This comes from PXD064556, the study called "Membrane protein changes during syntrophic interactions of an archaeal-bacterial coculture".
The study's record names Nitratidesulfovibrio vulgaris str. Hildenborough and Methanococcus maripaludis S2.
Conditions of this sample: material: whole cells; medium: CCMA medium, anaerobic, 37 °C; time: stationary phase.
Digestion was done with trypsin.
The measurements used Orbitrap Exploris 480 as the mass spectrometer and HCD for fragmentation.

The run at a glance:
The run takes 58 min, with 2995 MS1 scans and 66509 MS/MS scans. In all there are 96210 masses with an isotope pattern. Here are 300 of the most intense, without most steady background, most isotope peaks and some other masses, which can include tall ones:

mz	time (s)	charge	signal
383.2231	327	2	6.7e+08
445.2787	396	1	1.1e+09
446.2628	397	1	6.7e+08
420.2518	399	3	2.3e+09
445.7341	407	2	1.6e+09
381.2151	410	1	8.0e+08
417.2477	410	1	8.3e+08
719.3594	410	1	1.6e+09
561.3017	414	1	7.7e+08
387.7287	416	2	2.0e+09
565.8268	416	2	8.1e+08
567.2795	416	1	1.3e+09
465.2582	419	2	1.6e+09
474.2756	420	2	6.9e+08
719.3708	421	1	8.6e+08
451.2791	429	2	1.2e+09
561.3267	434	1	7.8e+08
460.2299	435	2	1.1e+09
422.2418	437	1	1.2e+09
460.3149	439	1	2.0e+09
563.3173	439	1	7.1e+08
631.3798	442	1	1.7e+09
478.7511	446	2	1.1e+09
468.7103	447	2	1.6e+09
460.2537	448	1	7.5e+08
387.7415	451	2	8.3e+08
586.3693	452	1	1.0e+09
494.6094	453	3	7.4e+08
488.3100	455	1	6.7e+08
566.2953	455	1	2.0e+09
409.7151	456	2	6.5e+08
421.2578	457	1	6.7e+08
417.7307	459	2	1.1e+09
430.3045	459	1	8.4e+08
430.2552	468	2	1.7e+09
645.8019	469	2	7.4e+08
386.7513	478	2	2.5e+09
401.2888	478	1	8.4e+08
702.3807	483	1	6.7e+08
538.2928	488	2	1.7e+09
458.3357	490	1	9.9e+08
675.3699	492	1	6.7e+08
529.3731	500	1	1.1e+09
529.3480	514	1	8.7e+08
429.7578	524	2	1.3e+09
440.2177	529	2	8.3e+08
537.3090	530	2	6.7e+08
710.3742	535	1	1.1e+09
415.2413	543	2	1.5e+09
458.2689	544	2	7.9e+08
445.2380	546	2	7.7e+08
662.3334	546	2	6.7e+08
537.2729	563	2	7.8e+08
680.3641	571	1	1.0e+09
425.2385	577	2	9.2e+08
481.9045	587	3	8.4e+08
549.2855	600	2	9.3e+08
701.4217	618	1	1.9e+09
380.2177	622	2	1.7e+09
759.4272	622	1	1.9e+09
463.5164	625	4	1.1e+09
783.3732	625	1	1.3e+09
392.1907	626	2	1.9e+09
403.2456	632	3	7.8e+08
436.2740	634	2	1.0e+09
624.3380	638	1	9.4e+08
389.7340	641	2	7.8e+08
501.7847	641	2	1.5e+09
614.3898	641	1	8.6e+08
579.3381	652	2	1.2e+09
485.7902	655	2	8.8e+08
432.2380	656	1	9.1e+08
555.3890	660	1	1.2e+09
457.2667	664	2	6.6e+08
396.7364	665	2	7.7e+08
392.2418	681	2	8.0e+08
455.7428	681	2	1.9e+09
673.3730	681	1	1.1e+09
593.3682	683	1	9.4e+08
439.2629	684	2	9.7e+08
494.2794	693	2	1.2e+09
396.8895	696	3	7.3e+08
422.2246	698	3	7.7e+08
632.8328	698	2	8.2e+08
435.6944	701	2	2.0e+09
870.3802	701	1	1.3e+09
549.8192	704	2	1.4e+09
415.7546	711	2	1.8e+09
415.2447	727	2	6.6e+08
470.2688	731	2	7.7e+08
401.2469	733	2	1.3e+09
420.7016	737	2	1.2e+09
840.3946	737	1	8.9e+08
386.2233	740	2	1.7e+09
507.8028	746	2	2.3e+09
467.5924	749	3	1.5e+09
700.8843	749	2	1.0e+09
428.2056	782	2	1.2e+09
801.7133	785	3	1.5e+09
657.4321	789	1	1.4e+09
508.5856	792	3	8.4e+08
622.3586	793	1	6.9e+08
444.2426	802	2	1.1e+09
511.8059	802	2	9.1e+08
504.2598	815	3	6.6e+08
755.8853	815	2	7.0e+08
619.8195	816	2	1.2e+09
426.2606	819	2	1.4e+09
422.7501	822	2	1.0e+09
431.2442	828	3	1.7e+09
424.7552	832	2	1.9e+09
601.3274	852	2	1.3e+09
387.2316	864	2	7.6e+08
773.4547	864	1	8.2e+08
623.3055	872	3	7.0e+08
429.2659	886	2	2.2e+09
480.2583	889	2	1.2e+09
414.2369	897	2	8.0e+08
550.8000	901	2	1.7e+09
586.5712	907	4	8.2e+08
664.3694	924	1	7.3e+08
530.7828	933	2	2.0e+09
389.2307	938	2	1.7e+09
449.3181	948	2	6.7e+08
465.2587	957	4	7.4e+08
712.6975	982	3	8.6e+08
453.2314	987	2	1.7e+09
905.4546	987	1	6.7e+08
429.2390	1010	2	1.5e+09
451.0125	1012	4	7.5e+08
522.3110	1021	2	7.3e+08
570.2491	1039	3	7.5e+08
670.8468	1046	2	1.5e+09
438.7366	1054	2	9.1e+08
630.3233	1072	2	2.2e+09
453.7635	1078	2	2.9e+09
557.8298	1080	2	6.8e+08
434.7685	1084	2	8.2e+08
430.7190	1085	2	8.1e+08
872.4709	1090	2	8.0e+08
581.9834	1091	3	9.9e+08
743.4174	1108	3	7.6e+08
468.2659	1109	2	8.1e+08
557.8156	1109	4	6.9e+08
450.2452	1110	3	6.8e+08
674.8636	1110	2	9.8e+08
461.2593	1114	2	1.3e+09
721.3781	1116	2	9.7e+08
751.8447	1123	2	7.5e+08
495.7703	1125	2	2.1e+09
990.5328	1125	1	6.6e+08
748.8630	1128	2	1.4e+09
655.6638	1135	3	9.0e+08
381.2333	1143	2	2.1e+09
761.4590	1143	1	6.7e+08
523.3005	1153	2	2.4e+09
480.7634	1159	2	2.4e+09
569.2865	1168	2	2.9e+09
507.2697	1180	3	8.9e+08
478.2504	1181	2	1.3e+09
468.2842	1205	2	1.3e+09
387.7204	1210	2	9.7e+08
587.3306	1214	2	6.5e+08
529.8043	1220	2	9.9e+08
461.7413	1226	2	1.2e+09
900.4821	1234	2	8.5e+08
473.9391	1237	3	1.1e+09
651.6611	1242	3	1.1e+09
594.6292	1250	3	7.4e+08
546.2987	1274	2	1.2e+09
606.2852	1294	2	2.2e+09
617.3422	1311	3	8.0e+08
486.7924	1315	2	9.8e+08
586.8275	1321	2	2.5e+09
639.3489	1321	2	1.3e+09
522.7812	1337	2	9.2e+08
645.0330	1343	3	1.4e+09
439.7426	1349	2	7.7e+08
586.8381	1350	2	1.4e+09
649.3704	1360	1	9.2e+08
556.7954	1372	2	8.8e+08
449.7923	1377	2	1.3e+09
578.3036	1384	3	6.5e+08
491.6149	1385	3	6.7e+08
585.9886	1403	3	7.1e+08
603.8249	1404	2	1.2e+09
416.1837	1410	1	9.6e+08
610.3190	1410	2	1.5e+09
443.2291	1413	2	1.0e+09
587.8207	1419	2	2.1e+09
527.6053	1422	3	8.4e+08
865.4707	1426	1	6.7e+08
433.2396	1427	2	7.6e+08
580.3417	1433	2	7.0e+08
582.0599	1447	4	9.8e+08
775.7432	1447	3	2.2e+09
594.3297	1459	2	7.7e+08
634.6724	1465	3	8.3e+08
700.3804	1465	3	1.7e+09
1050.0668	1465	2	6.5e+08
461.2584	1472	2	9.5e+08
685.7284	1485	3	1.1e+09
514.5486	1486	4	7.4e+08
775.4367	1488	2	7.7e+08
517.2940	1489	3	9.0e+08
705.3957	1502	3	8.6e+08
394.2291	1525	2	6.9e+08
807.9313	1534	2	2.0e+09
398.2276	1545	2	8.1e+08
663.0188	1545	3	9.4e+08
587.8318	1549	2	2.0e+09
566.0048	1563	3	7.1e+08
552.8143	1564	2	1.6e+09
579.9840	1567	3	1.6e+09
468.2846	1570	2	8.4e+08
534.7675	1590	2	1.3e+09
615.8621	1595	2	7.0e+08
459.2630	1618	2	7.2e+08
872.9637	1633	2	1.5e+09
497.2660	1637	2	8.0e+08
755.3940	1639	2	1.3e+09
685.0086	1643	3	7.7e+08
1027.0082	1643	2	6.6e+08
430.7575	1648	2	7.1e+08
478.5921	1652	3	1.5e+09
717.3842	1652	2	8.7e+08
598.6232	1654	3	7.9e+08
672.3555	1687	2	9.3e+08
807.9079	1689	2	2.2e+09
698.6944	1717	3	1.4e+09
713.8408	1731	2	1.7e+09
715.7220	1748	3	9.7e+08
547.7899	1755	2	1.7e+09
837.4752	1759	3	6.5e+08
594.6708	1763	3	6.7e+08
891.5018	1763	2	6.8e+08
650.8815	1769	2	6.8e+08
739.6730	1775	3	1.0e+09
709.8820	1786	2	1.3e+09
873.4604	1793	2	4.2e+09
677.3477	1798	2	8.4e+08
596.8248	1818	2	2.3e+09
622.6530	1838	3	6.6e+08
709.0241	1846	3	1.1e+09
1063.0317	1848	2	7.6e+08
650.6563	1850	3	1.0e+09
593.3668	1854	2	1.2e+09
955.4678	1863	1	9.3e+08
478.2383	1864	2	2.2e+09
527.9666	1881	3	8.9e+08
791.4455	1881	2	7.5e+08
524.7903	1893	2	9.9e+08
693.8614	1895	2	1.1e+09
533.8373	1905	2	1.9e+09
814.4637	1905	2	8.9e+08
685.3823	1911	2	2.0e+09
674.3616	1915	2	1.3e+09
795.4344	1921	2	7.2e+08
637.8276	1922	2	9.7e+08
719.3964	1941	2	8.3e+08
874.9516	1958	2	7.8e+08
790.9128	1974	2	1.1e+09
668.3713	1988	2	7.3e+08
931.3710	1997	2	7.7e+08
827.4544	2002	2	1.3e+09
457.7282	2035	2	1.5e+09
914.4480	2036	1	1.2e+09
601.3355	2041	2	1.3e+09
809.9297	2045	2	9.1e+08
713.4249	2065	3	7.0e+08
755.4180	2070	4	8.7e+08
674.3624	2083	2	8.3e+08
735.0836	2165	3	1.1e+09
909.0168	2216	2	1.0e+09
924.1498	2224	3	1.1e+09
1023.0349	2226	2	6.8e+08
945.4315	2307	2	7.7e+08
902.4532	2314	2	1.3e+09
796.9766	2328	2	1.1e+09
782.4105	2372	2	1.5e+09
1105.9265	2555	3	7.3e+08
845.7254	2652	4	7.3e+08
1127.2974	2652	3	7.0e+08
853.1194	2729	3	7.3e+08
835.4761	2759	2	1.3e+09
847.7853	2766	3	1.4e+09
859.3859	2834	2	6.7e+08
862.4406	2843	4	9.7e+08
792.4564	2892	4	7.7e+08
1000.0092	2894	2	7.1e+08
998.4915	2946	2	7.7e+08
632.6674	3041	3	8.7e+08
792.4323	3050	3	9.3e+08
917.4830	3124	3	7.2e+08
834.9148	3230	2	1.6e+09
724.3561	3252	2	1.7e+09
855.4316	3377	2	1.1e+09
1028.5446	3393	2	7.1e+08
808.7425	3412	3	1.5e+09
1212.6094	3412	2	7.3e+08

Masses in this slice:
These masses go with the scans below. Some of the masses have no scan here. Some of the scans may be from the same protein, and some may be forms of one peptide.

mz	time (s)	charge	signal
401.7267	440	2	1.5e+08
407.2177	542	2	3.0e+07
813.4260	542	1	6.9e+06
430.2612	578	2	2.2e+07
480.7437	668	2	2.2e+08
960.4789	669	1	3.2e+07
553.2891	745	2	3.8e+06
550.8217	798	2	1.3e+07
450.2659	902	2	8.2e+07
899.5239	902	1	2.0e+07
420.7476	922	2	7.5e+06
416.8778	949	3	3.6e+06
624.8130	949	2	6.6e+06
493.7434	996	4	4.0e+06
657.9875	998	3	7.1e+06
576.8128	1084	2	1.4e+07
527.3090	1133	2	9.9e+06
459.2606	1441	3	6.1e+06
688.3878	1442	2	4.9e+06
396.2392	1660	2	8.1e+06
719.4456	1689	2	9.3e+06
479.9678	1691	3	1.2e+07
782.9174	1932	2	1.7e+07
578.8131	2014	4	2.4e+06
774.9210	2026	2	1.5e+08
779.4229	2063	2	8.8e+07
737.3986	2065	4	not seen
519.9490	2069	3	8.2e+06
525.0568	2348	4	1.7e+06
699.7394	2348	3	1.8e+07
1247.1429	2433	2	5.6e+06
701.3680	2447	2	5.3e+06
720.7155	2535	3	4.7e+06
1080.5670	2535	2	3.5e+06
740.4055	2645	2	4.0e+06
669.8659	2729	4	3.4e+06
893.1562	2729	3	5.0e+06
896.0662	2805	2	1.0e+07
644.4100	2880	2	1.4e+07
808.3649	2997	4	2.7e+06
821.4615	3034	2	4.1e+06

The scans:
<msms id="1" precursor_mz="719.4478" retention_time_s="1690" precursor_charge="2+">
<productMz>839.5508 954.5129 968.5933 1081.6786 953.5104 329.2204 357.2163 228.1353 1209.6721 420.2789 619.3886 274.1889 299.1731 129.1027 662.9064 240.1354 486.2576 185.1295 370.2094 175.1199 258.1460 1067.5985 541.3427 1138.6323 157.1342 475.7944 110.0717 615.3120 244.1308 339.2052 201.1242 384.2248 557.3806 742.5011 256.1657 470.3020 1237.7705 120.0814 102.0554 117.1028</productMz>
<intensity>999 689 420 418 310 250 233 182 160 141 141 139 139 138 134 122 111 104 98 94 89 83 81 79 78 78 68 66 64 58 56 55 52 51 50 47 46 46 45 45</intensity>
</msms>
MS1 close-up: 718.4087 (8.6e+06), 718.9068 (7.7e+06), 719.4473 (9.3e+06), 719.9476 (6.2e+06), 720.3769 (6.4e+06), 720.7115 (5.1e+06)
Peptide call: LSGVIEPGKVLLGR [99%]
Identified fragments: 175.12 y1, 557.38 y5, 742.50 y7, 839.55 y8, 420.28 y8²⁺, 968.59 y9, 1081.68 y10, 541.34 y10²⁺, 1237.77 y12, 619.39 y12²⁺, 662.91 y13²⁺, 201.12 b2, 258.15 b3, 357.22 b4, 470.30 b5, 475.79 y9-H2O²⁺, 240.14 b3-H2O, 339.21 b4-H2O, 329.22 a4, 244.13 int(SGV), 102.06 Imm-E

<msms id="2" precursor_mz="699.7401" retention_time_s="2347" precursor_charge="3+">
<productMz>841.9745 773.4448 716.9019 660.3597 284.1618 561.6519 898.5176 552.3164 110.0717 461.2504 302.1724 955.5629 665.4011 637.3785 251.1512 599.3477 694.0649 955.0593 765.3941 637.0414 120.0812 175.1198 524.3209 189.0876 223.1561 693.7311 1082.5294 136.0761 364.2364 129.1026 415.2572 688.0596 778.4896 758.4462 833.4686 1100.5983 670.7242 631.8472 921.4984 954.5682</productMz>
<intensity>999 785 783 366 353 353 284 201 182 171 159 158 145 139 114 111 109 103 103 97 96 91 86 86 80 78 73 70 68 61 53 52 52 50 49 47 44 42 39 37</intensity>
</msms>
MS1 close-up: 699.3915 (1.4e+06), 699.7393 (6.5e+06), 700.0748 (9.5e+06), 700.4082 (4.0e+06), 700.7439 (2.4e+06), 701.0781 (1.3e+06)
Peptide call: STLLHILGLLDRPSSGVYR [99%]
Identified fragments: 175.12 y1, 765.39 y7, 921.50 y8, 461.25 y8²⁺, 631.85 y11²⁺, 660.36 y12²⁺, 716.90 y13²⁺, 773.44 y14²⁺, 841.97 y15²⁺, 898.52 y16²⁺, 599.35 y16³⁺, 955.06 y17²⁺, 637.04 y17³⁺, 670.72 y18³⁺, 189.09 b2, 302.17 b3, 415.26 b4, 552.32 b5, 665.40 b6, 778.49 b7, 833.47 y15-NH3²⁺, 284.16 b3-H2O, 524.32 a5, 693.73 precursor-H2O³⁺, 694.06 precursor-NH3³⁺, 223.16 int(LH-CO), 251.15 int(LH), 364.24 int(LLH), 110.07 Imm-H, 136.08 Imm-Y, 637.38 y17³⁺ M+1, 955.56 y17²⁺ M+1

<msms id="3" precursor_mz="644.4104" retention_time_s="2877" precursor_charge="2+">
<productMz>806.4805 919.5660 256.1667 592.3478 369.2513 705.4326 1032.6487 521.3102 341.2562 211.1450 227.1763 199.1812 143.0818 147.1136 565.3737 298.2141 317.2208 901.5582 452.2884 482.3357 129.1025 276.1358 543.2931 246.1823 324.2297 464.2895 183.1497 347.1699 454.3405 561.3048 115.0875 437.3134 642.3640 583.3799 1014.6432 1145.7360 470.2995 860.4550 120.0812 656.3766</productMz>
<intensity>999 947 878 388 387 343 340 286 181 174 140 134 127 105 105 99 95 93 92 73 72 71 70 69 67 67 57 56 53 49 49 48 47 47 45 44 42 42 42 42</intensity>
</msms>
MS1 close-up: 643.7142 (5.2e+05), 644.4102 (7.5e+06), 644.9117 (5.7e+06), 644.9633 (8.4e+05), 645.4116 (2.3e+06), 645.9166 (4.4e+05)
Peptide call: AALLLTLAGFAVK [99%]
Identified fragments: 147.11 y1, 246.18 y2, 317.22 y3, 464.29 y4, 521.31 y5, 592.35 y6, 705.43 y7, 806.48 y8, 919.57 y9, 1032.65 y10, 1145.74 y11, 143.08 b2, 256.17 b3, 369.25 b4, 482.34 b5, 583.38 b6, 129.10 y1-H2O, 901.56 y9-H2O, 1014.64 y10-H2O, 565.37 b6-H2O, 115.09 a2, 341.26 a4, 454.34 a5, 199.18 int(LL-CO), 227.18 int(LL), 276.14 int(AGF), 298.21 int(ALL), 347.17 int(AGFA), 120.08 Imm-F

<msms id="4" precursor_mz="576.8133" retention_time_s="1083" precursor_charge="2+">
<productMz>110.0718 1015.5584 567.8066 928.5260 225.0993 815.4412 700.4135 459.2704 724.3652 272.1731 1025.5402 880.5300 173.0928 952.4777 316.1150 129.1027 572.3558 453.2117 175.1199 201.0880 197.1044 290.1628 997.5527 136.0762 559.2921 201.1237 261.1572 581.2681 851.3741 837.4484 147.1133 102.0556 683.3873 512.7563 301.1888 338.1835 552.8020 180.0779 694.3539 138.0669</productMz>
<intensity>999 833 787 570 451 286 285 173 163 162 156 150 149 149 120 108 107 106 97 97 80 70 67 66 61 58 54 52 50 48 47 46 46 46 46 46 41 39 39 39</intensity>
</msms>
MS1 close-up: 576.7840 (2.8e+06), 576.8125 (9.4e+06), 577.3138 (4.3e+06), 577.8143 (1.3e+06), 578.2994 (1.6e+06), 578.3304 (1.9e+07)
Peptide call: HSLDQLGGIGR [99%]
Identified fragments: 175.12 y1, 459.27 y5, 572.36 y6, 700.41 y7, 815.44 y8, 928.53 y9, 1015.56 y10, 225.10 b2, 338.18 b3, 453.21 b4, 581.27 b5, 694.35 b6, 683.39 y7-NH3, 997.55 y10-H2O, 197.10 a2, 567.81 precursor-H2O²⁺, 201.12 int(SL), 110.07 Imm-H
Probable co-eluting peptide: AEDISNYVNK (2+), giving 147.11 y1, 201.09 b2, 261.16 y2, 316.12 b3, 724.37 y6, 837.45 y7, 952.48 y8

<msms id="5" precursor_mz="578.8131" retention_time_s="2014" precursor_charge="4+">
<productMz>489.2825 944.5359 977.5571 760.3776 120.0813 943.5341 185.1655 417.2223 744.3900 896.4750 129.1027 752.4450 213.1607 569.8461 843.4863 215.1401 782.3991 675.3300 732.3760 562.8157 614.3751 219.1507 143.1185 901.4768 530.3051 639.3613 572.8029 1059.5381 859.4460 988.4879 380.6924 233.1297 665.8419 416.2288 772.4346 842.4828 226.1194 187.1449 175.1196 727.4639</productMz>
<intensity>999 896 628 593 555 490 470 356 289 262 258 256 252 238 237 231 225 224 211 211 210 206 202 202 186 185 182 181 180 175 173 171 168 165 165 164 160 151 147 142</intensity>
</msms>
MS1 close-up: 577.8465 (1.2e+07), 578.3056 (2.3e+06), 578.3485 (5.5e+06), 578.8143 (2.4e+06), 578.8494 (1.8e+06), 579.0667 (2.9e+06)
Peptide call: VFRENNVEISFPQLDLHVR [90%]
Identified fragments: 175.12 y1, 639.36 y5, 752.45 y6, 977.56 y8, 489.28 y8²⁺, 562.82 y9²⁺, 760.38 b6, 380.69 b6²⁺, 859.45 b7, 988.49 b8, 219.15 a2, 120.08 Imm-F
Probable co-eluting peptide: GVVEELLGQGR (2+), giving 417.22 y4, 530.31 y5, 772.43 y7, 901.48 y8

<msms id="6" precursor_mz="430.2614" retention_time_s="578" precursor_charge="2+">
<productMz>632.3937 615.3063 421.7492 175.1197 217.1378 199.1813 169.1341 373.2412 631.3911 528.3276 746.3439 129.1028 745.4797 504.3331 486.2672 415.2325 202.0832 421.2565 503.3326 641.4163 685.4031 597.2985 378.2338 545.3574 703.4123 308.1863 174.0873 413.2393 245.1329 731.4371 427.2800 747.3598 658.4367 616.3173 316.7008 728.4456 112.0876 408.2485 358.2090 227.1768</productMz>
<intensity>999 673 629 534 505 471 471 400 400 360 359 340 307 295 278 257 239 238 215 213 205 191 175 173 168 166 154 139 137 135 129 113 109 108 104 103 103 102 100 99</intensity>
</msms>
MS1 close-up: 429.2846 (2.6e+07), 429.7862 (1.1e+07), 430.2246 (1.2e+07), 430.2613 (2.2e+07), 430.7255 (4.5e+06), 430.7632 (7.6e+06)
Peptide call: NSLTIRR [95%]
Identified fragments: 175.12 y1, 545.36 y4, 658.44 y5, 745.48 y6, 373.24 y6²⁺, 202.08 b2, 685.40 b6, 427.28 y3-NH3, 528.33 y4-NH3, 641.42 y5-NH3, 728.45 y6-NH3, 174.09 a2, 421.26 precursor-H2O²⁺, 421.75 precursor-NH3²⁺, 112.09 Imm-R-NH3

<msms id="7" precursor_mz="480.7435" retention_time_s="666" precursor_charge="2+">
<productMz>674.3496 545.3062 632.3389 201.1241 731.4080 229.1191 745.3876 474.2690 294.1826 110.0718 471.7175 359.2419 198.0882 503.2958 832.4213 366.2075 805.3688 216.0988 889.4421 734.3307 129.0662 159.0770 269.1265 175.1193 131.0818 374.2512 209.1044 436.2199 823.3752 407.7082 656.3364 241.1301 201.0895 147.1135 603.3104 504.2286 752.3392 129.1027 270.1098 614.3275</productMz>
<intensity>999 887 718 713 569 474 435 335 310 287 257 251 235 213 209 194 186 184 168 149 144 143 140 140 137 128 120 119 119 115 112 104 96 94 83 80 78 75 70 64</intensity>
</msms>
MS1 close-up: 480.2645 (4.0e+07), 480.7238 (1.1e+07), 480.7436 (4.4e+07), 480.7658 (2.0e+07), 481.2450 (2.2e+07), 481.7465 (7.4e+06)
Peptide call: AGSAEADALR [99%]
Identified fragments: 175.12 y1, 359.24 y3, 474.27 y4, 545.31 y5, 674.35 y6, 745.39 y7, 832.42 y8, 889.44 y9, 129.07 b2, 216.10 b3, 656.34 y6-H2O, 407.71 y8-H2O²⁺, 436.22 y9-H2O²⁺, 198.09 b3-H2O, 269.13 b4-H2O, 131.08 int(SA-CO), 159.08 int(SA), 201.09 int(AE)
Probable co-eluting peptide: DLVEEARK (2+), giving 147.11 y1, 229.12 b2, 374.25 y3, 503.30 y4, 632.34 y5, 731.41 y6

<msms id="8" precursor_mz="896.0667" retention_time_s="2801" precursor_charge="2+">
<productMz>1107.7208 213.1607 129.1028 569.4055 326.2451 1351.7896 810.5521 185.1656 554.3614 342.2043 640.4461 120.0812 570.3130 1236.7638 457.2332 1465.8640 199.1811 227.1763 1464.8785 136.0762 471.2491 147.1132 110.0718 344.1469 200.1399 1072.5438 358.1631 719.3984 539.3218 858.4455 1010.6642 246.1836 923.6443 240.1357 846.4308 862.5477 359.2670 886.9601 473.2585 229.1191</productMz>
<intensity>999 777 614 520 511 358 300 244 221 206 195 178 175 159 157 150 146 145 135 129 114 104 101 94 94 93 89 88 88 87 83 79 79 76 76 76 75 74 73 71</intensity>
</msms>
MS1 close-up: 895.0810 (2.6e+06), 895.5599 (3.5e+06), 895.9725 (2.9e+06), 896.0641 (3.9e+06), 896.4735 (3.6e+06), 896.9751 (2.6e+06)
Peptide call: VLLLDEPSLGLAPILVK at M+1 [99%]
Identified fragments: 147.11 y1, 246.18 y2, 359.27 y3, 569.41 y5, 640.45 y6, 810.55 y8, 923.64 y9, 1010.66 y10, 1107.72 y11, 1236.76 y12, 1351.79 y13, 1464.88 y14, 213.16 b2, 326.25 b3, 554.36 b5, 129.10 y1-H2O, 185.17 a2, 199.18 int(LL-CO), 227.18 int(LL), 229.12 int(LD), 342.20 int(LLD), 358.16 int(LDE), 471.25 int(LLDE), 539.32 int(PSLGLA)

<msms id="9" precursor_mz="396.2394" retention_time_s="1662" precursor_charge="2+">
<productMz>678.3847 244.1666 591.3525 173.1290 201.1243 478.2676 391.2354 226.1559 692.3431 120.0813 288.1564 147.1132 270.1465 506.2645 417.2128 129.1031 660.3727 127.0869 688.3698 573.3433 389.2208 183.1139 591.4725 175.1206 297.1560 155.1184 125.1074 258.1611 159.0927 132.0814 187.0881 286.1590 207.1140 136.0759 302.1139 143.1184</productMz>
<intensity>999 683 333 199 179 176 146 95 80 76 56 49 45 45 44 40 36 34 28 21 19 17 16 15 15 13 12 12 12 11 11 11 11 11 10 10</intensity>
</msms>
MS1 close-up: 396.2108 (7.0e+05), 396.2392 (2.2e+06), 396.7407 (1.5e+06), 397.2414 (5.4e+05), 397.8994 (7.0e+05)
Peptide call: ISLSFPK [99%]
Identified fragments: 147.11 y1, 244.17 y2, 391.24 y3, 478.27 y4, 591.35 y5, 678.38 y6, 201.12 b2, 129.10 y1-H2O, 226.16 y2-H2O, 573.34 y5-H2O, 660.37 y6-H2O, 183.11 b2-H2O, 173.13 a2, 270.15 int(SLS-H2O), 288.16 int(SLS), 120.08 Imm-F

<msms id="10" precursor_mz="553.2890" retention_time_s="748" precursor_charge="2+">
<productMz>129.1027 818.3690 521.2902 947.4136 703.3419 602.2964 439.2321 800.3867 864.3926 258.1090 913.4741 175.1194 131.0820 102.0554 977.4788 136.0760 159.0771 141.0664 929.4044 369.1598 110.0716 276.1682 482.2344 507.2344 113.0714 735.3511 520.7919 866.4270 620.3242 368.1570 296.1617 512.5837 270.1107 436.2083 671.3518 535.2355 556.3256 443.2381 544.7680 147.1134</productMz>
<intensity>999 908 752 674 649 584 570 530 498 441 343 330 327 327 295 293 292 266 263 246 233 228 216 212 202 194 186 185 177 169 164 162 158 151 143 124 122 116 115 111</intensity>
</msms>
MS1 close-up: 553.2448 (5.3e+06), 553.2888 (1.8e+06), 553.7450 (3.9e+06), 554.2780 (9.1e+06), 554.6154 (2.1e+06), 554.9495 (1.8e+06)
Peptide call: KLEDLAGM(+15.99)GR [90%]
Identified fragments: 175.12 y1, 507.23 y5, 620.32 y6, 735.35 y7, 864.39 y8, 977.48 y9, 443.24 y5-CH4SO, 556.33 y6-CH4SO, 671.35 y7-CH4SO, 913.47 y9-CH4SO, 521.29 precursor-CH4SO²⁺, 544.77 precursor-NH3²⁺, 102.06 Imm-E
Probable co-eluting peptide: GTEDTYYTR (2+), giving 159.08 b2, 276.17 y2, 439.23 y3, 602.30 y4, 703.34 y5, 818.37 y6, 947.41 y7

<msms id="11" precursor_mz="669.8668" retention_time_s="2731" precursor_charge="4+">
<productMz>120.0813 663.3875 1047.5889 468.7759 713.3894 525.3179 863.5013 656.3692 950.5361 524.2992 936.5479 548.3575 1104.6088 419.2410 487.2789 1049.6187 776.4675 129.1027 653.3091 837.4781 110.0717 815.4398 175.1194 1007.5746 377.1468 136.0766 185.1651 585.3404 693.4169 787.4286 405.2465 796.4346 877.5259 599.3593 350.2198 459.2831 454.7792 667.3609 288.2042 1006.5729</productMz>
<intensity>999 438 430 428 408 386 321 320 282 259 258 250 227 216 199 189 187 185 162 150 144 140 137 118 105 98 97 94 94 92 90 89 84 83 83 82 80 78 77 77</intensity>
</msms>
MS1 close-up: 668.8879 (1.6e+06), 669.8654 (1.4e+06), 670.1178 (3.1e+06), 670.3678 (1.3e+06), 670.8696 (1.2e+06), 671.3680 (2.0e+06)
Peptide call: VLHHPGPVVLFDNFGPSSLDFILR [99%]
Identified fragments: 175.12 y1, 288.20 y2, 548.36 y4, 663.39 y5, 776.47 y6, 863.50 y7, 950.54 y8, 1047.59 y9, 524.30 y9²⁺, 1104.61 y10, 350.22 b3, 487.28 b4, 837.48 b8, 419.24 b8²⁺, 936.55 b9, 468.78 b9²⁺, 1049.62 b10, 525.32 b10²⁺, 656.37 b12²⁺, 713.39 b13²⁺, 815.44 b15²⁺, 185.17 a2, 459.28 a4, 377.15 int(FDN), 110.07 Imm-H, 120.08 Imm-F

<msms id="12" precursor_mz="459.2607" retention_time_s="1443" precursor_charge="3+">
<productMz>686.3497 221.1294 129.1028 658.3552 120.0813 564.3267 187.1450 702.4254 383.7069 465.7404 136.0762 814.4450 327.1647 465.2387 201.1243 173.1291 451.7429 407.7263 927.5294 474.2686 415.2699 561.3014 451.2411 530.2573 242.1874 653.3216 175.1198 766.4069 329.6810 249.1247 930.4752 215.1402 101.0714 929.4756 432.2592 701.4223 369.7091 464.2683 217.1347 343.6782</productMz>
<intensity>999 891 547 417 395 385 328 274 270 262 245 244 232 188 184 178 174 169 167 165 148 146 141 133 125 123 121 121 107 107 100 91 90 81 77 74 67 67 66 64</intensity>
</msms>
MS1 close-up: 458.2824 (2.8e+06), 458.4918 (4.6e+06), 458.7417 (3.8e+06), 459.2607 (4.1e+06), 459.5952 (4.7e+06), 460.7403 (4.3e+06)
Peptide call: TFSIIKPDAVER [99%]
Identified fragments: 175.12 y1, 474.27 y4, 686.35 y6, 343.68 y6²⁺, 814.45 y7, 407.73 y7²⁺, 927.53 y8, 464.27 y8²⁺, 564.33 y10²⁺, 249.12 b2, 221.13 a2, 173.13 int(SI-CO), 201.12 int(SI), 242.19 int(IK), 120.08 Imm-F
Probable co-eluting peptide: MRLHDLYPFPEERK (4+), giving 432.26 y3, 561.30 y4, 653.32 b5, 658.36 y5, 766.41 b6, 929.48 b7

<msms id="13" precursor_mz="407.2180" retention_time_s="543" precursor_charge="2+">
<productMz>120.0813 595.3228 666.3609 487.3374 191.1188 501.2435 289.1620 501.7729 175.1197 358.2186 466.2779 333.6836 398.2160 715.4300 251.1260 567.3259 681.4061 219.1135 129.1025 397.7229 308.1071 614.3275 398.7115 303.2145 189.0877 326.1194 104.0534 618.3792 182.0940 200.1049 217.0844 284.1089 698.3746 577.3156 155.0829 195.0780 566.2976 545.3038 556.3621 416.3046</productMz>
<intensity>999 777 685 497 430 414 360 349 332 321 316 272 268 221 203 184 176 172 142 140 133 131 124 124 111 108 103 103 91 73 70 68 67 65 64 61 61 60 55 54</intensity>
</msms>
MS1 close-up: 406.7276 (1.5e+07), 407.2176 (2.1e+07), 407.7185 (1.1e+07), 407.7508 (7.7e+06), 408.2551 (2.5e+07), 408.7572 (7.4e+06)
Peptide call: QALPDNR [98%]
Identified fragments: 175.12 y1, 289.16 y2, 501.24 y4, 251.13 y4²⁺, 614.33 y5, 200.10 b2, 182.09 b2-H2O

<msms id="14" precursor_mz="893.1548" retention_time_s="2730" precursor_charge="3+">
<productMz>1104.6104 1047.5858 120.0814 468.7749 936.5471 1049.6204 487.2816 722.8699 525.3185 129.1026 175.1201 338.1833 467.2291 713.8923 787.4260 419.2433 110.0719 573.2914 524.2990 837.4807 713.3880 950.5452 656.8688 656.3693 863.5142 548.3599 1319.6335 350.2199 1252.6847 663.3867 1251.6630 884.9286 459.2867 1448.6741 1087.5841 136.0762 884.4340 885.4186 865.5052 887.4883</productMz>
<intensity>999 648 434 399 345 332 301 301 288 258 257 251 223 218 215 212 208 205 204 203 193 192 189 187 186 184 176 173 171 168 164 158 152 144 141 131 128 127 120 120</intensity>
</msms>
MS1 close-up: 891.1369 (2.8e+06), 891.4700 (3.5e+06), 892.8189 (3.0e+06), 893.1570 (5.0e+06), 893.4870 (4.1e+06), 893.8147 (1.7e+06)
Peptide call: VLHHPGPVVLFDNFGPSSLDFILR at M+1 [95%]
Identified fragments: 175.12 y1, 548.36 y4, 663.39 y5, 863.51 y7, 950.55 y8, 1047.59 y9, 524.30 y9²⁺, 1104.61 y10, 1251.66 y11, 350.22 b3, 487.28 b4, 837.48 b8, 419.24 b8²⁺, 936.55 b9, 468.77 b9²⁺, 1049.62 b10, 525.32 b10²⁺, 656.37 b12²⁺, 713.39 b13²⁺, 1087.58 y10-NH3, 459.29 a4, 110.07 Imm-H, 120.08 Imm-F, 656.87 b12²⁺ M+1, 713.89 b13²⁺ M+1

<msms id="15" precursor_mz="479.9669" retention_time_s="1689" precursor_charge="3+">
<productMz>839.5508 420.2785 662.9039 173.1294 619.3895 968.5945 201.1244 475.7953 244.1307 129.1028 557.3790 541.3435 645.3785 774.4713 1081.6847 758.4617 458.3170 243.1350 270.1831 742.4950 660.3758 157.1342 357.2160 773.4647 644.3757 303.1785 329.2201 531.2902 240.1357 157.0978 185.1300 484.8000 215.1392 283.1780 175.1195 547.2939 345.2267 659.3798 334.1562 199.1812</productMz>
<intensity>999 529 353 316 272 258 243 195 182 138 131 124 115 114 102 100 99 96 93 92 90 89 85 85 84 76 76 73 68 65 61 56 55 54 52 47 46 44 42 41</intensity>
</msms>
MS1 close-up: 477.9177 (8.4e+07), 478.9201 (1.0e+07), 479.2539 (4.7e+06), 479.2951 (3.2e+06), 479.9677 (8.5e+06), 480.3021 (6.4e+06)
The same neutral mass as scan 1, at another charge and at about the same time. Recurring here: that scan's y7, y8, y8²⁺, y9, y10, y10²⁺, y12²⁺ and y13²⁺.
Peptide call: LSGVIEPGKVLLGR [99%]
Identified fragments: 175.12 y1, 345.23 y3, 557.38 y5, 742.50 y7, 839.55 y8, 420.28 y8²⁺, 968.59 y9, 484.80 y9²⁺, 1081.68 y10, 541.34 y10²⁺, 619.39 y12²⁺, 662.90 y13²⁺, 201.12 b2, 357.22 b4, 475.80 y9-H2O²⁺, 240.14 b3-H2O, 173.13 a2, 329.22 a4, 129.10 int(GV-CO), 157.10 int(GV), 215.14 int(IE-CO), 243.14 int(IE), 244.13 int(SGV), 270.18 int(GVI), 283.18 int(PGK)

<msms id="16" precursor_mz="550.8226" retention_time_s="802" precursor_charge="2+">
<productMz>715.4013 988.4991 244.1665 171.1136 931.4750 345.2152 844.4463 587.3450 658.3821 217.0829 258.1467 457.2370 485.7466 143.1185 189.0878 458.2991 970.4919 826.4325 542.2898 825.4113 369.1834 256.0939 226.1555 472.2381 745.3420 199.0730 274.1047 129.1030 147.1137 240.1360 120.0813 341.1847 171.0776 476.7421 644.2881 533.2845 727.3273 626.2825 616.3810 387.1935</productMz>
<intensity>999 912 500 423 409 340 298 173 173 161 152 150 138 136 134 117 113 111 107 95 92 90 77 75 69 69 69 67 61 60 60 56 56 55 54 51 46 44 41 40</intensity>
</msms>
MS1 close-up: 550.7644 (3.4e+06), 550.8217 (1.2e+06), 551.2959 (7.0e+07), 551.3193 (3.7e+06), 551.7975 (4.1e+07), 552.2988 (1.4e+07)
Peptide call: KENK(+42.01)TITPK [95%]
Identified fragments: 147.11 y1, 244.17 y2, 345.22 y3, 458.30 y4, 258.15 b2, 129.10 y1-H2O, 226.16 y2-H2O, 240.14 b2-H2O, 143.12 Imm-K(ac)

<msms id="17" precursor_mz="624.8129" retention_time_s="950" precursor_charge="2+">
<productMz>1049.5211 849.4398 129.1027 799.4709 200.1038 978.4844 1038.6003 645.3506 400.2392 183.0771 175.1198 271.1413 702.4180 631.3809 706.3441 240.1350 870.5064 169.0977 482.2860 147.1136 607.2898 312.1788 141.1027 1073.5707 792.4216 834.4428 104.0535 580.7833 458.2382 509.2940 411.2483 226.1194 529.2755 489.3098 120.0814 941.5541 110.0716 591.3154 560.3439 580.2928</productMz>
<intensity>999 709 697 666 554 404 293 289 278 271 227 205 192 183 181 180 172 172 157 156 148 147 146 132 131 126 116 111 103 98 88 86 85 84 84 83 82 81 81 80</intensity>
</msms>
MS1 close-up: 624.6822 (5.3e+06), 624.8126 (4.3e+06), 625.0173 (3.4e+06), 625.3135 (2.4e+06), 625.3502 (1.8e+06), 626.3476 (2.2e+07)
Peptide call: AQAEGFYAVHR [99%]
Identified fragments: 175.12 y1, 312.18 y2, 411.25 y3, 482.29 y4, 645.35 y5, 792.42 y6, 849.44 y7, 978.48 y8, 1049.52 y9, 200.10 b2, 271.14 b3, 580.29 y10-H2O²⁺, 580.78 y10-NH3²⁺, 183.08 b2-NH3, 110.07 Imm-H, 120.08 Imm-F

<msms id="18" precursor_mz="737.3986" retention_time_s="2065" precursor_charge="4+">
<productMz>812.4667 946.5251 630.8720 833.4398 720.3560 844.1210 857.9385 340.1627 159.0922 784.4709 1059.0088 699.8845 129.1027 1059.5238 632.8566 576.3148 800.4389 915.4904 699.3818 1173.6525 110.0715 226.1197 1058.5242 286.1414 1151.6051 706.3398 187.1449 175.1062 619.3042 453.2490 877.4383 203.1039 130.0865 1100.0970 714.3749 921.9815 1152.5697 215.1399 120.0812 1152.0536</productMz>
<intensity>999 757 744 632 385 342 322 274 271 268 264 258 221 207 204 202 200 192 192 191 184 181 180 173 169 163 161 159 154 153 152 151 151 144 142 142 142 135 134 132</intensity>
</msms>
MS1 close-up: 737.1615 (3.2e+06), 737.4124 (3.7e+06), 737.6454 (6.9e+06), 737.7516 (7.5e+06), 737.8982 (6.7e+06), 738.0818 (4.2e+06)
Peptide call: TTTLMSISGLVKPSEGGVFFRDEPLHK [60%]
Identified fragments: 857.94 y15²⁺, 921.98 y16²⁺, 1100.10 y20²⁺, 800.44 y22³⁺, 844.12 y23³⁺, 915.49 y25³⁺, 203.10 b2, 129.10 y1-H2O, 130.09 y1-NH3, 720.36 y6-H2O, 877.44 y7-NH3, 286.14 b3-H2O, 699.88 b14-H2O²⁺, 175.11 a2, 110.07 Imm-H, 120.08 Imm-F
Probable co-eluting peptide: GRDLVTGIPQNIIITSEEVR (3+), giving 699.38 b7, 812.47 b8, 833.44 y7, 946.53 y8, 1173.65 y10

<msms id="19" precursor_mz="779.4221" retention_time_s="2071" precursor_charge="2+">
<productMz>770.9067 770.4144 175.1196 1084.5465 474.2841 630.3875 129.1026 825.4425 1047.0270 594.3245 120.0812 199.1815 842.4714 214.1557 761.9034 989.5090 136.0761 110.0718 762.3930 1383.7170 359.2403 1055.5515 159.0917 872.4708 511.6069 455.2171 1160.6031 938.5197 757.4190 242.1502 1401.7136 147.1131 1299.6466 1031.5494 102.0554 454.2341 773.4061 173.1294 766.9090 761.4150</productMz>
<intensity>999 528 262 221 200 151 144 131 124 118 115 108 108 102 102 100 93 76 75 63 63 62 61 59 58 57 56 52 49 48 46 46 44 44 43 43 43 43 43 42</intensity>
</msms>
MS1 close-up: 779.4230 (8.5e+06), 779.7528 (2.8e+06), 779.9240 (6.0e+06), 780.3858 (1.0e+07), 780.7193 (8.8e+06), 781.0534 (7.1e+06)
Peptide call: QIETMLPDLWRR [75%]
Identified fragments: 175.12 y1, 630.39 y4, 842.47 y6, 594.32 y9²⁺, 242.15 b2, 1383.72 b11, 825.44 y6-NH3, 938.52 y7-NH3, 454.23 b4-H2O, 455.22 b4-NH3, 214.16 a2, 770.41 precursor-H2O²⁺, 770.91 precursor-NH3²⁺, 102.06 Imm-E, 159.09 Imm-W

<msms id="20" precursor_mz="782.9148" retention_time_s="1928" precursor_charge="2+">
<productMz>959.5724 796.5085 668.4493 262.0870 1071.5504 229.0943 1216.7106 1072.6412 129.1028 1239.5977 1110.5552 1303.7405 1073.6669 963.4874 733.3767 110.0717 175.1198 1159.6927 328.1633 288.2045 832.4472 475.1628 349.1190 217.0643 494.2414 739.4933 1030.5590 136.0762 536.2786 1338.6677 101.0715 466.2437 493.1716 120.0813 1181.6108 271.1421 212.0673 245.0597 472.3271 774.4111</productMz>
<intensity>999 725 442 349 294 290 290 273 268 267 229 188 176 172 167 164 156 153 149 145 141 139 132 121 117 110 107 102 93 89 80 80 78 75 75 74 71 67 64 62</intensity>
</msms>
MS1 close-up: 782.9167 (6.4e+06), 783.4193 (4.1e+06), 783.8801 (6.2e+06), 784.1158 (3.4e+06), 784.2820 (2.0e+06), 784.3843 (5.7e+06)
Peptide call: M(+15.99)NSGSIYGAPVALLR [99%]
Identified fragments: 175.12 y1, 288.20 y2, 472.33 y4, 668.45 y6, 739.49 y7, 796.51 y8, 959.57 y9, 1159.69 y11, 1216.71 y12, 1303.74 y13, 262.09 b2, 349.12 b3, 493.17 b5, 245.06 b2-NH3, 475.16 b5-H2O, 136.08 Imm-Y
Probable co-eluting peptide: NNVEFMVADEASLK (2+), giving 229.09 b2, 328.16 b3, 733.38 y7, 832.45 y8, 963.49 y9, 1110.56 y10, 1239.60 y11, 1338.67 y12

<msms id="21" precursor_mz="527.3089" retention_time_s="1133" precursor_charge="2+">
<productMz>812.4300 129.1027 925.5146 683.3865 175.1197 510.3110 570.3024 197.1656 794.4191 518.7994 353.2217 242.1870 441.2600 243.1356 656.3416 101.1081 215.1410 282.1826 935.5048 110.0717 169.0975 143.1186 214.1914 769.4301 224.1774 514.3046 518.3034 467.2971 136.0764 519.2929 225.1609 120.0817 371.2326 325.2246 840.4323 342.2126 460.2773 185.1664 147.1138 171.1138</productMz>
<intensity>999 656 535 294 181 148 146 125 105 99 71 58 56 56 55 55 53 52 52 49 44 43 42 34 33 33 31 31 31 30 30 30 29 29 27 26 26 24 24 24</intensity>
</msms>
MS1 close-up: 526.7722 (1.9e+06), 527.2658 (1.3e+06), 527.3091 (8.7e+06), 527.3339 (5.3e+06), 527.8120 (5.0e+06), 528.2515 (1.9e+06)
Peptide call: KLNYQFLK [85%]
Identified fragments: 147.11 y1, 812.43 y6, 925.51 y7, 242.19 b2, 519.29 b4, 794.42 b6, 129.10 y1-H2O, 224.18 b2-H2O, 225.16 b2-NH3, 101.11 a1, 214.19 a2, 518.30 precursor-H2O²⁺, 518.80 precursor-NH3²⁺, 120.08 Imm-F, 136.08 Imm-Y

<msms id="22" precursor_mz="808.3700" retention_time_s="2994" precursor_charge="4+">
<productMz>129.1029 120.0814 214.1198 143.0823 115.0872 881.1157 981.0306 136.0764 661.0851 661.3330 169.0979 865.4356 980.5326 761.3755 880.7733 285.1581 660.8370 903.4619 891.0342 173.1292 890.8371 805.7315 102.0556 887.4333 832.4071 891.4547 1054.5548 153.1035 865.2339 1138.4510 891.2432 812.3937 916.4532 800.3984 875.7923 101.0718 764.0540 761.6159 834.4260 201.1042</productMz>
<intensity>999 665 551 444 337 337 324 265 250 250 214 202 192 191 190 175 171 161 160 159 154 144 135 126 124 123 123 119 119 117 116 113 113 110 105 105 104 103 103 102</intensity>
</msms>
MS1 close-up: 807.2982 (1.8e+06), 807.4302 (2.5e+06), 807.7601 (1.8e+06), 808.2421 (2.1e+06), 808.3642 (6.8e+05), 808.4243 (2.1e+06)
Peptide call: unassigned

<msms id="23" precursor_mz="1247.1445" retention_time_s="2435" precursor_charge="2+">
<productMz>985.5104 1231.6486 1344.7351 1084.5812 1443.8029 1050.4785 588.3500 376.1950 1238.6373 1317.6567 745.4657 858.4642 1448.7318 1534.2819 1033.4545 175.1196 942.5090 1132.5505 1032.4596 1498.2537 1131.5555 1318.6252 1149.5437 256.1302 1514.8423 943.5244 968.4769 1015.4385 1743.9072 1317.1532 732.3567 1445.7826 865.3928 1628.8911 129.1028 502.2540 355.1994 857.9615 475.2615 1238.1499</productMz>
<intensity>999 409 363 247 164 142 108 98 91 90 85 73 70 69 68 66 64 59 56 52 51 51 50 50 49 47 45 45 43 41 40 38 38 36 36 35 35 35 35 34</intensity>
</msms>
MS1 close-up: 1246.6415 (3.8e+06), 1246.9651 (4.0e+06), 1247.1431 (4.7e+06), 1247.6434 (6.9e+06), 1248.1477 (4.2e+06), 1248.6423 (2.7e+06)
Peptide call: ATTVETFDNAVIFVPNADLVSNR [99%]
Identified fragments: 175.12 y1, 376.20 y3, 475.26 y4, 588.35 y5, 985.51 y9, 1084.58 y10, 1231.65 y11, 1344.74 y12, 1443.80 y13, 1514.84 y14, 1628.89 y15, 1743.91 y16, 502.25 b5, 865.39 b8, 1050.48 b10, 1149.54 b11, 968.48 y9-NH3, 256.13 b3-H2O, 355.20 b4-H2O, 732.36 b7-H2O, 1032.46 b10-H2O, 1033.45 b10-NH3, 1238.64 precursor-NH3²⁺

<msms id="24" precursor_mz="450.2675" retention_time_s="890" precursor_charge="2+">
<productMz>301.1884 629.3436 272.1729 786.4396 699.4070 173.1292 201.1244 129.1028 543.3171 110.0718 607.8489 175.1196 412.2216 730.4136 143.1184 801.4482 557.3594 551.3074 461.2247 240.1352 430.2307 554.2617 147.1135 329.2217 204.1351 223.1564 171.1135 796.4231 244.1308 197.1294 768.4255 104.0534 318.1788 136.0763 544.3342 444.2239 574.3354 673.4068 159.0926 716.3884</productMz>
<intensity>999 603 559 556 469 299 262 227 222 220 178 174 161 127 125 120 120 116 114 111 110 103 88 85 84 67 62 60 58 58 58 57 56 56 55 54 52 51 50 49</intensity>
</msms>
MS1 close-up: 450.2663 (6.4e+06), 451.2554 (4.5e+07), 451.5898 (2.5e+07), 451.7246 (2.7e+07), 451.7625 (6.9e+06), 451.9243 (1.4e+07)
Against scan 15, this peptide measures about 538.36 Da lighter. Shared peaks include that scan's b2. Shifted by that mass: that scan's y7 to 204.14 (y2 here), y8 to 301.19 (y3 here), y9 to 430.23 (y4 here), y10 to 543.32 (y5 here).
Peptide call: LSGVIEPGK [99%]
Identified fragments: 147.11 y1, 204.14 y2, 301.19 y3, 430.23 y4, 543.32 y5, 699.41 y7, 786.44 y8, 201.12 b2, 129.10 y1-H2O, 412.22 y4-H2O, 768.43 y8-H2O, 240.14 b3-H2O, 173.13 a2, 244.13 int(SGV)

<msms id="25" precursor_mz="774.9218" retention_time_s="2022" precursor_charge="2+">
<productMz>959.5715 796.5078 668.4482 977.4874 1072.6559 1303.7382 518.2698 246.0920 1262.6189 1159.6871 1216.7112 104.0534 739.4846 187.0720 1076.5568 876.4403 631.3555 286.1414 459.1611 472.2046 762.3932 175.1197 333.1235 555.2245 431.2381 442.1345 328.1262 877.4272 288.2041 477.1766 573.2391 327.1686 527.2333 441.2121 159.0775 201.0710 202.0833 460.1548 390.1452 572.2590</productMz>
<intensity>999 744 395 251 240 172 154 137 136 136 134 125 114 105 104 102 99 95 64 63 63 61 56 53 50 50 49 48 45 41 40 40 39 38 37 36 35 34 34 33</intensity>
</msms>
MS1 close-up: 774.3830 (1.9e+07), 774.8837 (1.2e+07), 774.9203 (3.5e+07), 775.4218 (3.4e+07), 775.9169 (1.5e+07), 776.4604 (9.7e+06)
Compared with scan 20, the neutral mass is about 15.99 Da lighter. The peaks in common include scan 20's y2, y6, y7, y8, y9, y11, y12 and y13. Shifted by that mass: scan 20's b3 to 333.12, b5 to 477.18.
Peptide call: MNSGSIYGAPVALLR [99%]
Identified fragments: 175.12 y1, 288.20 y2, 668.45 y6, 739.48 y7, 796.51 y8, 959.57 y9, 1072.66 y10, 1159.69 y11, 1216.71 y12, 1303.74 y13, 246.09 b2, 333.12 b3, 390.15 b4, 477.18 b5, 460.15 b5-NH3, 573.24 b6-NH3, 202.08 int(NS), 104.05 Imm-M
Probable co-eluting peptide: DAVGEVTNMISGQAR (2+), giving 187.07 b2, 286.14 b3, 431.24 y4, 472.20 b5, 518.27 y5, 631.36 y6, 762.39 y7, 876.44 y8, 977.49 y9, 1076.56 y10, 1262.62 y12

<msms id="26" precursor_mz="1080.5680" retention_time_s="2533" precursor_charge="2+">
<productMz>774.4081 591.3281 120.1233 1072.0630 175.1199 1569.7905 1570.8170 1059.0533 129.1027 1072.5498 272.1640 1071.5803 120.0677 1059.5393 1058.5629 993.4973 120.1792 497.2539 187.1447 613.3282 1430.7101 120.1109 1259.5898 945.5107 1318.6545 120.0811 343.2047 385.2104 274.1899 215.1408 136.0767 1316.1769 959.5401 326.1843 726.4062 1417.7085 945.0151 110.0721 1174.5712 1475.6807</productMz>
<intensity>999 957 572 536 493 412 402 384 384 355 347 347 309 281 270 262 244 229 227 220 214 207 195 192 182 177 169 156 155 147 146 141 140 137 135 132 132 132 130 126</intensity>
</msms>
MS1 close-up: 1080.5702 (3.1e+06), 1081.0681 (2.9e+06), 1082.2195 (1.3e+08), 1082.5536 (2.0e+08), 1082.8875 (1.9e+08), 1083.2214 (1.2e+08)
Peptide call: AAELLDIVGLGDRMDFTPAR [90%]
Identified fragments: 175.12 y1, 591.33 y5, 993.50 y8, 774.41 y14²⁺, 945.02 y17²⁺, 385.21 b4, 613.33 b6, 726.41 b7, 1569.79 b15, 326.18 y3-NH3, 1417.71 y13-NH3, 1072.06 precursor-NH3²⁺, 120.08 Imm-F, 945.51 y17²⁺ M+1

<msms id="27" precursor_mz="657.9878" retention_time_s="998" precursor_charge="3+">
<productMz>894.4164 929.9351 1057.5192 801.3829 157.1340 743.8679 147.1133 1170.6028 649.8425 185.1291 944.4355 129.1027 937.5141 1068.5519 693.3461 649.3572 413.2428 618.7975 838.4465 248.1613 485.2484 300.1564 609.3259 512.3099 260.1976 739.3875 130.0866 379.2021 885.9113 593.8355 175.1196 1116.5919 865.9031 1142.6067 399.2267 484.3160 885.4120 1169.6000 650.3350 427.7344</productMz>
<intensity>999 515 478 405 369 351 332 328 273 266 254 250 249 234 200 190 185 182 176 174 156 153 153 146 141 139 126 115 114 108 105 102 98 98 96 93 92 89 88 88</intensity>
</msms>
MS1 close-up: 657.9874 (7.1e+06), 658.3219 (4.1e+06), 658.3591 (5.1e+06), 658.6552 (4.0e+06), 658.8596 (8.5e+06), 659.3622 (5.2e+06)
Peptide call: LAGEDTSTLDDDALSHRR [99%]
Identified fragments: 175.12 y1, 427.73 y7²⁺, 485.25 y8²⁺, 693.35 y12²⁺, 743.87 y13²⁺, 801.38 y14²⁺, 865.90 y15²⁺, 894.42 y16²⁺, 929.94 y17²⁺, 185.13 b2, 885.41 y16-H2O²⁺, 157.13 a2, 300.16 int(DAL), 885.91 y16-H2O²⁺ M+1
Probable co-eluting peptide: EGRPAVEVVMTK (2+), giving 147.11 y1, 248.16 y2, 379.20 y3, 838.45 b8, 937.51 b9, 1068.55 b10, 1169.60 b11

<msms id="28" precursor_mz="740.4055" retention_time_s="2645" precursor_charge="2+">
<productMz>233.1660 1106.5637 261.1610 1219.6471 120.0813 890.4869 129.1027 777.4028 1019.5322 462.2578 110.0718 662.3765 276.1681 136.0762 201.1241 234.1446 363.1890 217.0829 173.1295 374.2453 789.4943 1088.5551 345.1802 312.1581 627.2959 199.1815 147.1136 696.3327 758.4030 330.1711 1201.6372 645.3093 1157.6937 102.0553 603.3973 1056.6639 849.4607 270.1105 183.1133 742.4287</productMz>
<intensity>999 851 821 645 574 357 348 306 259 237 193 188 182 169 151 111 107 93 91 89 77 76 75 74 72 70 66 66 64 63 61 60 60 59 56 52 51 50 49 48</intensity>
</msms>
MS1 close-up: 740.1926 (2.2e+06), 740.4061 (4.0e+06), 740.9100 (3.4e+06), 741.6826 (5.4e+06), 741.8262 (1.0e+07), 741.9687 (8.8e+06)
Peptide call: FLLSELDSIVESK [99%]
Identified fragments: 147.11 y1, 234.14 y2, 363.19 y3, 462.26 y4, 662.38 y6, 777.40 y7, 890.49 y8, 1019.53 y9, 1106.56 y10, 1219.65 y11, 261.16 b2, 374.25 b3, 129.10 y1-H2O, 345.18 y3-H2O, 1088.56 y10-H2O, 1201.64 y11-H2O, 233.17 a2, 173.13 int(LS-CO), 183.11 int(LS-H2O), 201.12 int(LS), 217.08 int(SE), 102.06 Imm-E, 120.08 Imm-F

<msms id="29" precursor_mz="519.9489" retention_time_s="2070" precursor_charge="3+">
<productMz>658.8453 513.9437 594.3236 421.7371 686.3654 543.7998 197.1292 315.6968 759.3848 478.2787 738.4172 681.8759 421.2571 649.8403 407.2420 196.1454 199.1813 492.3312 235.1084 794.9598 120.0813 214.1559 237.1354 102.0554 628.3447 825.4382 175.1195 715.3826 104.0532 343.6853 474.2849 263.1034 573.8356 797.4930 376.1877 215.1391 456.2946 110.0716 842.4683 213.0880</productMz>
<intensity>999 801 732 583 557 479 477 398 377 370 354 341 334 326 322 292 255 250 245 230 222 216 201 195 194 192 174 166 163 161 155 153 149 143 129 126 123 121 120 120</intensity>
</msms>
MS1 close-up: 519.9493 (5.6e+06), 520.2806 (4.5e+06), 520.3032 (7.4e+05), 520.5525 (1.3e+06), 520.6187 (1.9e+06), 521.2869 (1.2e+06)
Peptide call: QIETMLPDLWRR [99%]
Identified fragments: 175.12 y1, 315.70 y4²⁺, 842.47 y6, 421.74 y6²⁺, 478.28 y7²⁺, 543.80 y8²⁺, 594.32 y9²⁺, 658.85 y10²⁺, 715.38 y11²⁺, 825.44 y6-NH3, 649.84 y10-H2O²⁺, 214.16 a2, 513.94 precursor-H2O³⁺, 213.09 int(PD), 102.06 Imm-E, 104.05 Imm-M

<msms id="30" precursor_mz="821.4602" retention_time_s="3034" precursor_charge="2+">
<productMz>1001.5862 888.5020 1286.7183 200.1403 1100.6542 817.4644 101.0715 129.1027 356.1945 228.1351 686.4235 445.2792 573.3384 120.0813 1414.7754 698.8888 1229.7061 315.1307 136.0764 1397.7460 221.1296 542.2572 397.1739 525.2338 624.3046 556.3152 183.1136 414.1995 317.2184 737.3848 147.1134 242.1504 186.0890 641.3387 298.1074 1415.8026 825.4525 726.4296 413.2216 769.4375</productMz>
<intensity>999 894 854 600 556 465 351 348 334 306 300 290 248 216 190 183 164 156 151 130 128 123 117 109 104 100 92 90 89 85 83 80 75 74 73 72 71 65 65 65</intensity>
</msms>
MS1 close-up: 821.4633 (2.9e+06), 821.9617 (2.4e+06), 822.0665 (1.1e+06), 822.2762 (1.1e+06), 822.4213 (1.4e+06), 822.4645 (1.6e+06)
Peptide call: NLQGEVLAMIQGAGLK [99%]
Identified fragments: 147.11 y1, 317.22 y3, 445.28 y5, 573.34 y6, 686.42 y7, 817.46 y8, 888.50 y9, 1001.59 y10, 1100.65 y11, 1229.71 y12, 1286.72 y13, 1414.78 y14, 228.14 b2, 356.19 b3, 542.26 b5, 825.45 b8, 129.10 y1-H2O, 556.32 y6-NH3, 1397.75 y14-NH3, 698.89 y14-H2O²⁺, 525.23 b5-NH3, 624.30 b6-NH3, 737.38 b7-NH3, 200.14 a2, 186.09 int(QG), 242.15 int(LQ), 315.13 int(QGE), 414.20 int(QGEV), 101.07 Imm-Q

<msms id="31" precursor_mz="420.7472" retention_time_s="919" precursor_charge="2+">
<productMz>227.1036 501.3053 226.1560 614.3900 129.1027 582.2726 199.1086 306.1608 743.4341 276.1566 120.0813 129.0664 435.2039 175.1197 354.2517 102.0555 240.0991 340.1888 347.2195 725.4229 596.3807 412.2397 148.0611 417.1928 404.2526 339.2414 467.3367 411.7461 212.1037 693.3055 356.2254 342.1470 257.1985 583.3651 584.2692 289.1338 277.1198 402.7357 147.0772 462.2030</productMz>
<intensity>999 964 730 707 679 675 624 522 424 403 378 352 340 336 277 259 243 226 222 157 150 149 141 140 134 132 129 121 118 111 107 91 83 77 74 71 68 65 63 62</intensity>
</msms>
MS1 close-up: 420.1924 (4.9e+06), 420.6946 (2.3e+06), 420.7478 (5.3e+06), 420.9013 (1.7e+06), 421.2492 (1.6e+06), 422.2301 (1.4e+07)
Peptide call: IPEPKEK [75%]
Identified fragments: 276.16 y2, 404.25 y3, 501.31 y4, 340.19 b3, 129.10 y1-H2O, 411.75 precursor-H2O²⁺, 412.24 precursor-NH3²⁺, 102.06 Imm-E

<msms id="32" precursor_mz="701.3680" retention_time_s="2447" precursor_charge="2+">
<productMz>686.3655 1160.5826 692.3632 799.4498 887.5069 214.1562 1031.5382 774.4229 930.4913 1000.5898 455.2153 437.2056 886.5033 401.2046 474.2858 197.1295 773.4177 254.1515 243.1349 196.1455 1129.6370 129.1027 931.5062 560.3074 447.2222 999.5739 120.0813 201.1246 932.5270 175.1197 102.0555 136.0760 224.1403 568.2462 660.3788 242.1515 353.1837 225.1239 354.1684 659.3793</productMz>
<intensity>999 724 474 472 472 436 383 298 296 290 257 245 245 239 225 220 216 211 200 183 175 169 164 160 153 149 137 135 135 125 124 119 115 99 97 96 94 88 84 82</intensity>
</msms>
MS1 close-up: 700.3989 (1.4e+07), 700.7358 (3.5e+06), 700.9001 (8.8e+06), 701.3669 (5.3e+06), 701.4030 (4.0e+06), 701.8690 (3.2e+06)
Peptide call: QIETMLPDLWR [99%]
Identified fragments: 175.12 y1, 474.29 y3, 686.37 y5, 799.45 y6, 930.49 y7, 1031.54 y8, 1160.58 y9, 242.15 b2, 224.14 b2-H2O, 225.12 b2-NH3, 353.18 b3-H2O, 354.17 b3-NH3, 455.22 b4-NH3, 214.16 a2, 692.36 precursor-H2O²⁺, 243.13 int(IE), 102.06 Imm-E
Probable co-eluting peptide: ASLEILNVLDNAK (2+), giving 401.20 b4, 447.22 y4, 560.31 y5, 659.38 y6, 773.42 y7, 886.50 y8

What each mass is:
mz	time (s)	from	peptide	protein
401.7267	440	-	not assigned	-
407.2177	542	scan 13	QALPDNR	Mechanosensitive ion channel family protein (Q72BU0)
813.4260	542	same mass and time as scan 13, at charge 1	QALPDNR	Mechanosensitive ion channel family protein (Q72BU0)
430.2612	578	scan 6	NSLTIRR	Mechanosensitive ion channel family protein (Q72BU0)
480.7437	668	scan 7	AGSAEADALR	Hydrogenase, CooM subunit, putative (Q729R3)
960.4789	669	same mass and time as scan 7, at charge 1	AGSAEADALR	Hydrogenase, CooM subunit, putative (Q729R3)
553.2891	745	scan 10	KLEDLAGM(+15.99)GR	Hydrogenase, CooM subunit, putative (Q729R3)
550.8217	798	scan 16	KENK(+42.01)TITPK	TIR domain-containing protein (A0A7J9PTG8)
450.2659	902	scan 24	LSGVIEPGK	Mechanosensitive ion channel family protein (Q72BU0)
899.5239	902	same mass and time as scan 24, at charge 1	LSGVIEPGK	Mechanosensitive ion channel family protein (Q72BU0)
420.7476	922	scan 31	IPEPKEK (uncertain)	TIR domain-containing protein (A0A7J9PTG8), if the peptide is right
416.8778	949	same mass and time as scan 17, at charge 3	AQAEGFYAVHR	ndk
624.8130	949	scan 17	AQAEGFYAVHR	ndk
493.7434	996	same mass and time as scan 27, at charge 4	LAGEDTSTLDDDALSHRR	ABC transporter related protein (A0A0H3A6S7)
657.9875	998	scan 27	LAGEDTSTLDDDALSHRR	ABC transporter related protein (A0A0H3A6S7)
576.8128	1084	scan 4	HSLDQLGGIGR	Hydrogenase, CooM subunit, putative (Q729R3)
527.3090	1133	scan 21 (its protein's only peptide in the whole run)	KLNYQFLK	NurA domain-containing protein (Q6LXY5) (rests on one peptide)
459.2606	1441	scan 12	TFSIIKPDAVER	ndk
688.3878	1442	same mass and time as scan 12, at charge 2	TFSIIKPDAVER	ndk
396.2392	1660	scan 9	ISLSFPK	Predicted transcriptional regluator (Q6LZB0)
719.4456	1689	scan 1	LSGVIEPGKVLLGR	Mechanosensitive ion channel family protein (Q72BU0)
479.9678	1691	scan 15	LSGVIEPGKVLLGR	Mechanosensitive ion channel family protein (Q72BU0)
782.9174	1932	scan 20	M(+15.99)NSGSIYGAPVALLR	Hydrogenase, CooM subunit, putative (Q729R3)
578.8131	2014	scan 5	VFRENNVEISFPQLDLHVR	Mechanosensitive ion channel family protein (Q72BU0)
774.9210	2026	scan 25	MNSGSIYGAPVALLR	Hydrogenase, CooM subunit, putative (Q729R3)
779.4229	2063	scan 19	QIETMLPDLWRR (uncertain)	Mechanosensitive ion channel family protein (Q72BU0), if the peptide is right
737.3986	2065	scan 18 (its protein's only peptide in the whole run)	TTTLMSISGLVKPSEGGVFFRDEPLHK (uncertain)	Branched-chain amino acid ABC transporter, ATP-binding protein (Q72E63), if the peptide is right (rests on one peptide)
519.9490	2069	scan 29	QIETMLPDLWRR	Mechanosensitive ion channel family protein (Q72BU0)
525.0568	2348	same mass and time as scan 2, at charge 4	STLLHILGLLDRPSSGVYR	ABC transporter related protein (A0A0H3A6S7)
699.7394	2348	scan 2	STLLHILGLLDRPSSGVYR	ABC transporter related protein (A0A0H3A6S7)
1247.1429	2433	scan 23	ATTVETFDNAVIFVPNADLVSNR	Mechanosensitive ion channel family protein (Q72BU0)
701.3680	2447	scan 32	QIETMLPDLWR	Mechanosensitive ion channel family protein (Q72BU0)
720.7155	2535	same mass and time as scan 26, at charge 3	AAELLDIVGLGDRMDFTPAR	ABC transporter related protein (A0A0H3A6S7)
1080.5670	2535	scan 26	AAELLDIVGLGDRMDFTPAR	ABC transporter related protein (A0A0H3A6S7)
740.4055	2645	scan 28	FLLSELDSIVESK	Predicted transcriptional regluator (Q6LZB0)
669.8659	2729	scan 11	VLHHPGPVVLFDNFGPSSLDFILR	Mechanosensitive ion channel family protein (Q72BU0)
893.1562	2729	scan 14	VLHHPGPVVLFDNFGPSSLDFILR at M+1	Mechanosensitive ion channel family protein (Q72BU0)
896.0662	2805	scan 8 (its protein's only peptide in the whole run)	VLLLDEPSLGLAPILVK at M+1	Branched-chain amino acid ABC transporter, ATP-binding protein (Q72E63) (rests on one peptide)
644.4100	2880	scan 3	AALLLTLAGFAVK	Hydrogenase, CooM subunit, putative (Q729R3)
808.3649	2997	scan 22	not assigned	-
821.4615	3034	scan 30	NLQGEVLAMIQGAGLK	ndk

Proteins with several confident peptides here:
- Scans 1, 5, 6, 11, 13, 14, 15, 23, 24, 29 and 32: 9 peptides of Mechanosensitive ion channel family protein (DVU_1544, Q72BU0, Nitratidesulfovibrio vulgaris). These scans cover residues 193-206, 213-224, 297-303, 661-683, 690-696, 725-748 and 771-789 of its 813 residues. Scan 19 may belong here too.
- Scans 2, 26 and 27: 3 peptides of ABC transporter related protein (Dvul_0796, A0A0H3A6S7, Nitratidesulfovibrio vulgaris). These scans cover residues 79-115 and 156-175 of its 299 residues.
- Scans 3, 4, 7, 10, 20 and 25: 5 peptides of Hydrogenase, CooM subunit, putative (DVU_2286, Q729R3, Nitratidesulfovibrio vulgaris). These scans cover residues 90-99, 405-417, 563-572, 1040-1050 and 1231-1245 of its 1253 residues.
- Scans 9 and 28: 2 peptides of Predicted transcriptional regluator (MMP0719, Q6LZB0, Methanococcus maripaludis). These scans cover residues 7-26 of its 135 residues.
- Scans 12, 17 and 30: 3 peptides of Nucleoside diphosphate kinase (ndk, Q729L7, Nitratidesulfovibrio vulgaris). These scans cover residues 5-32 and 44-54 of its 139 residues.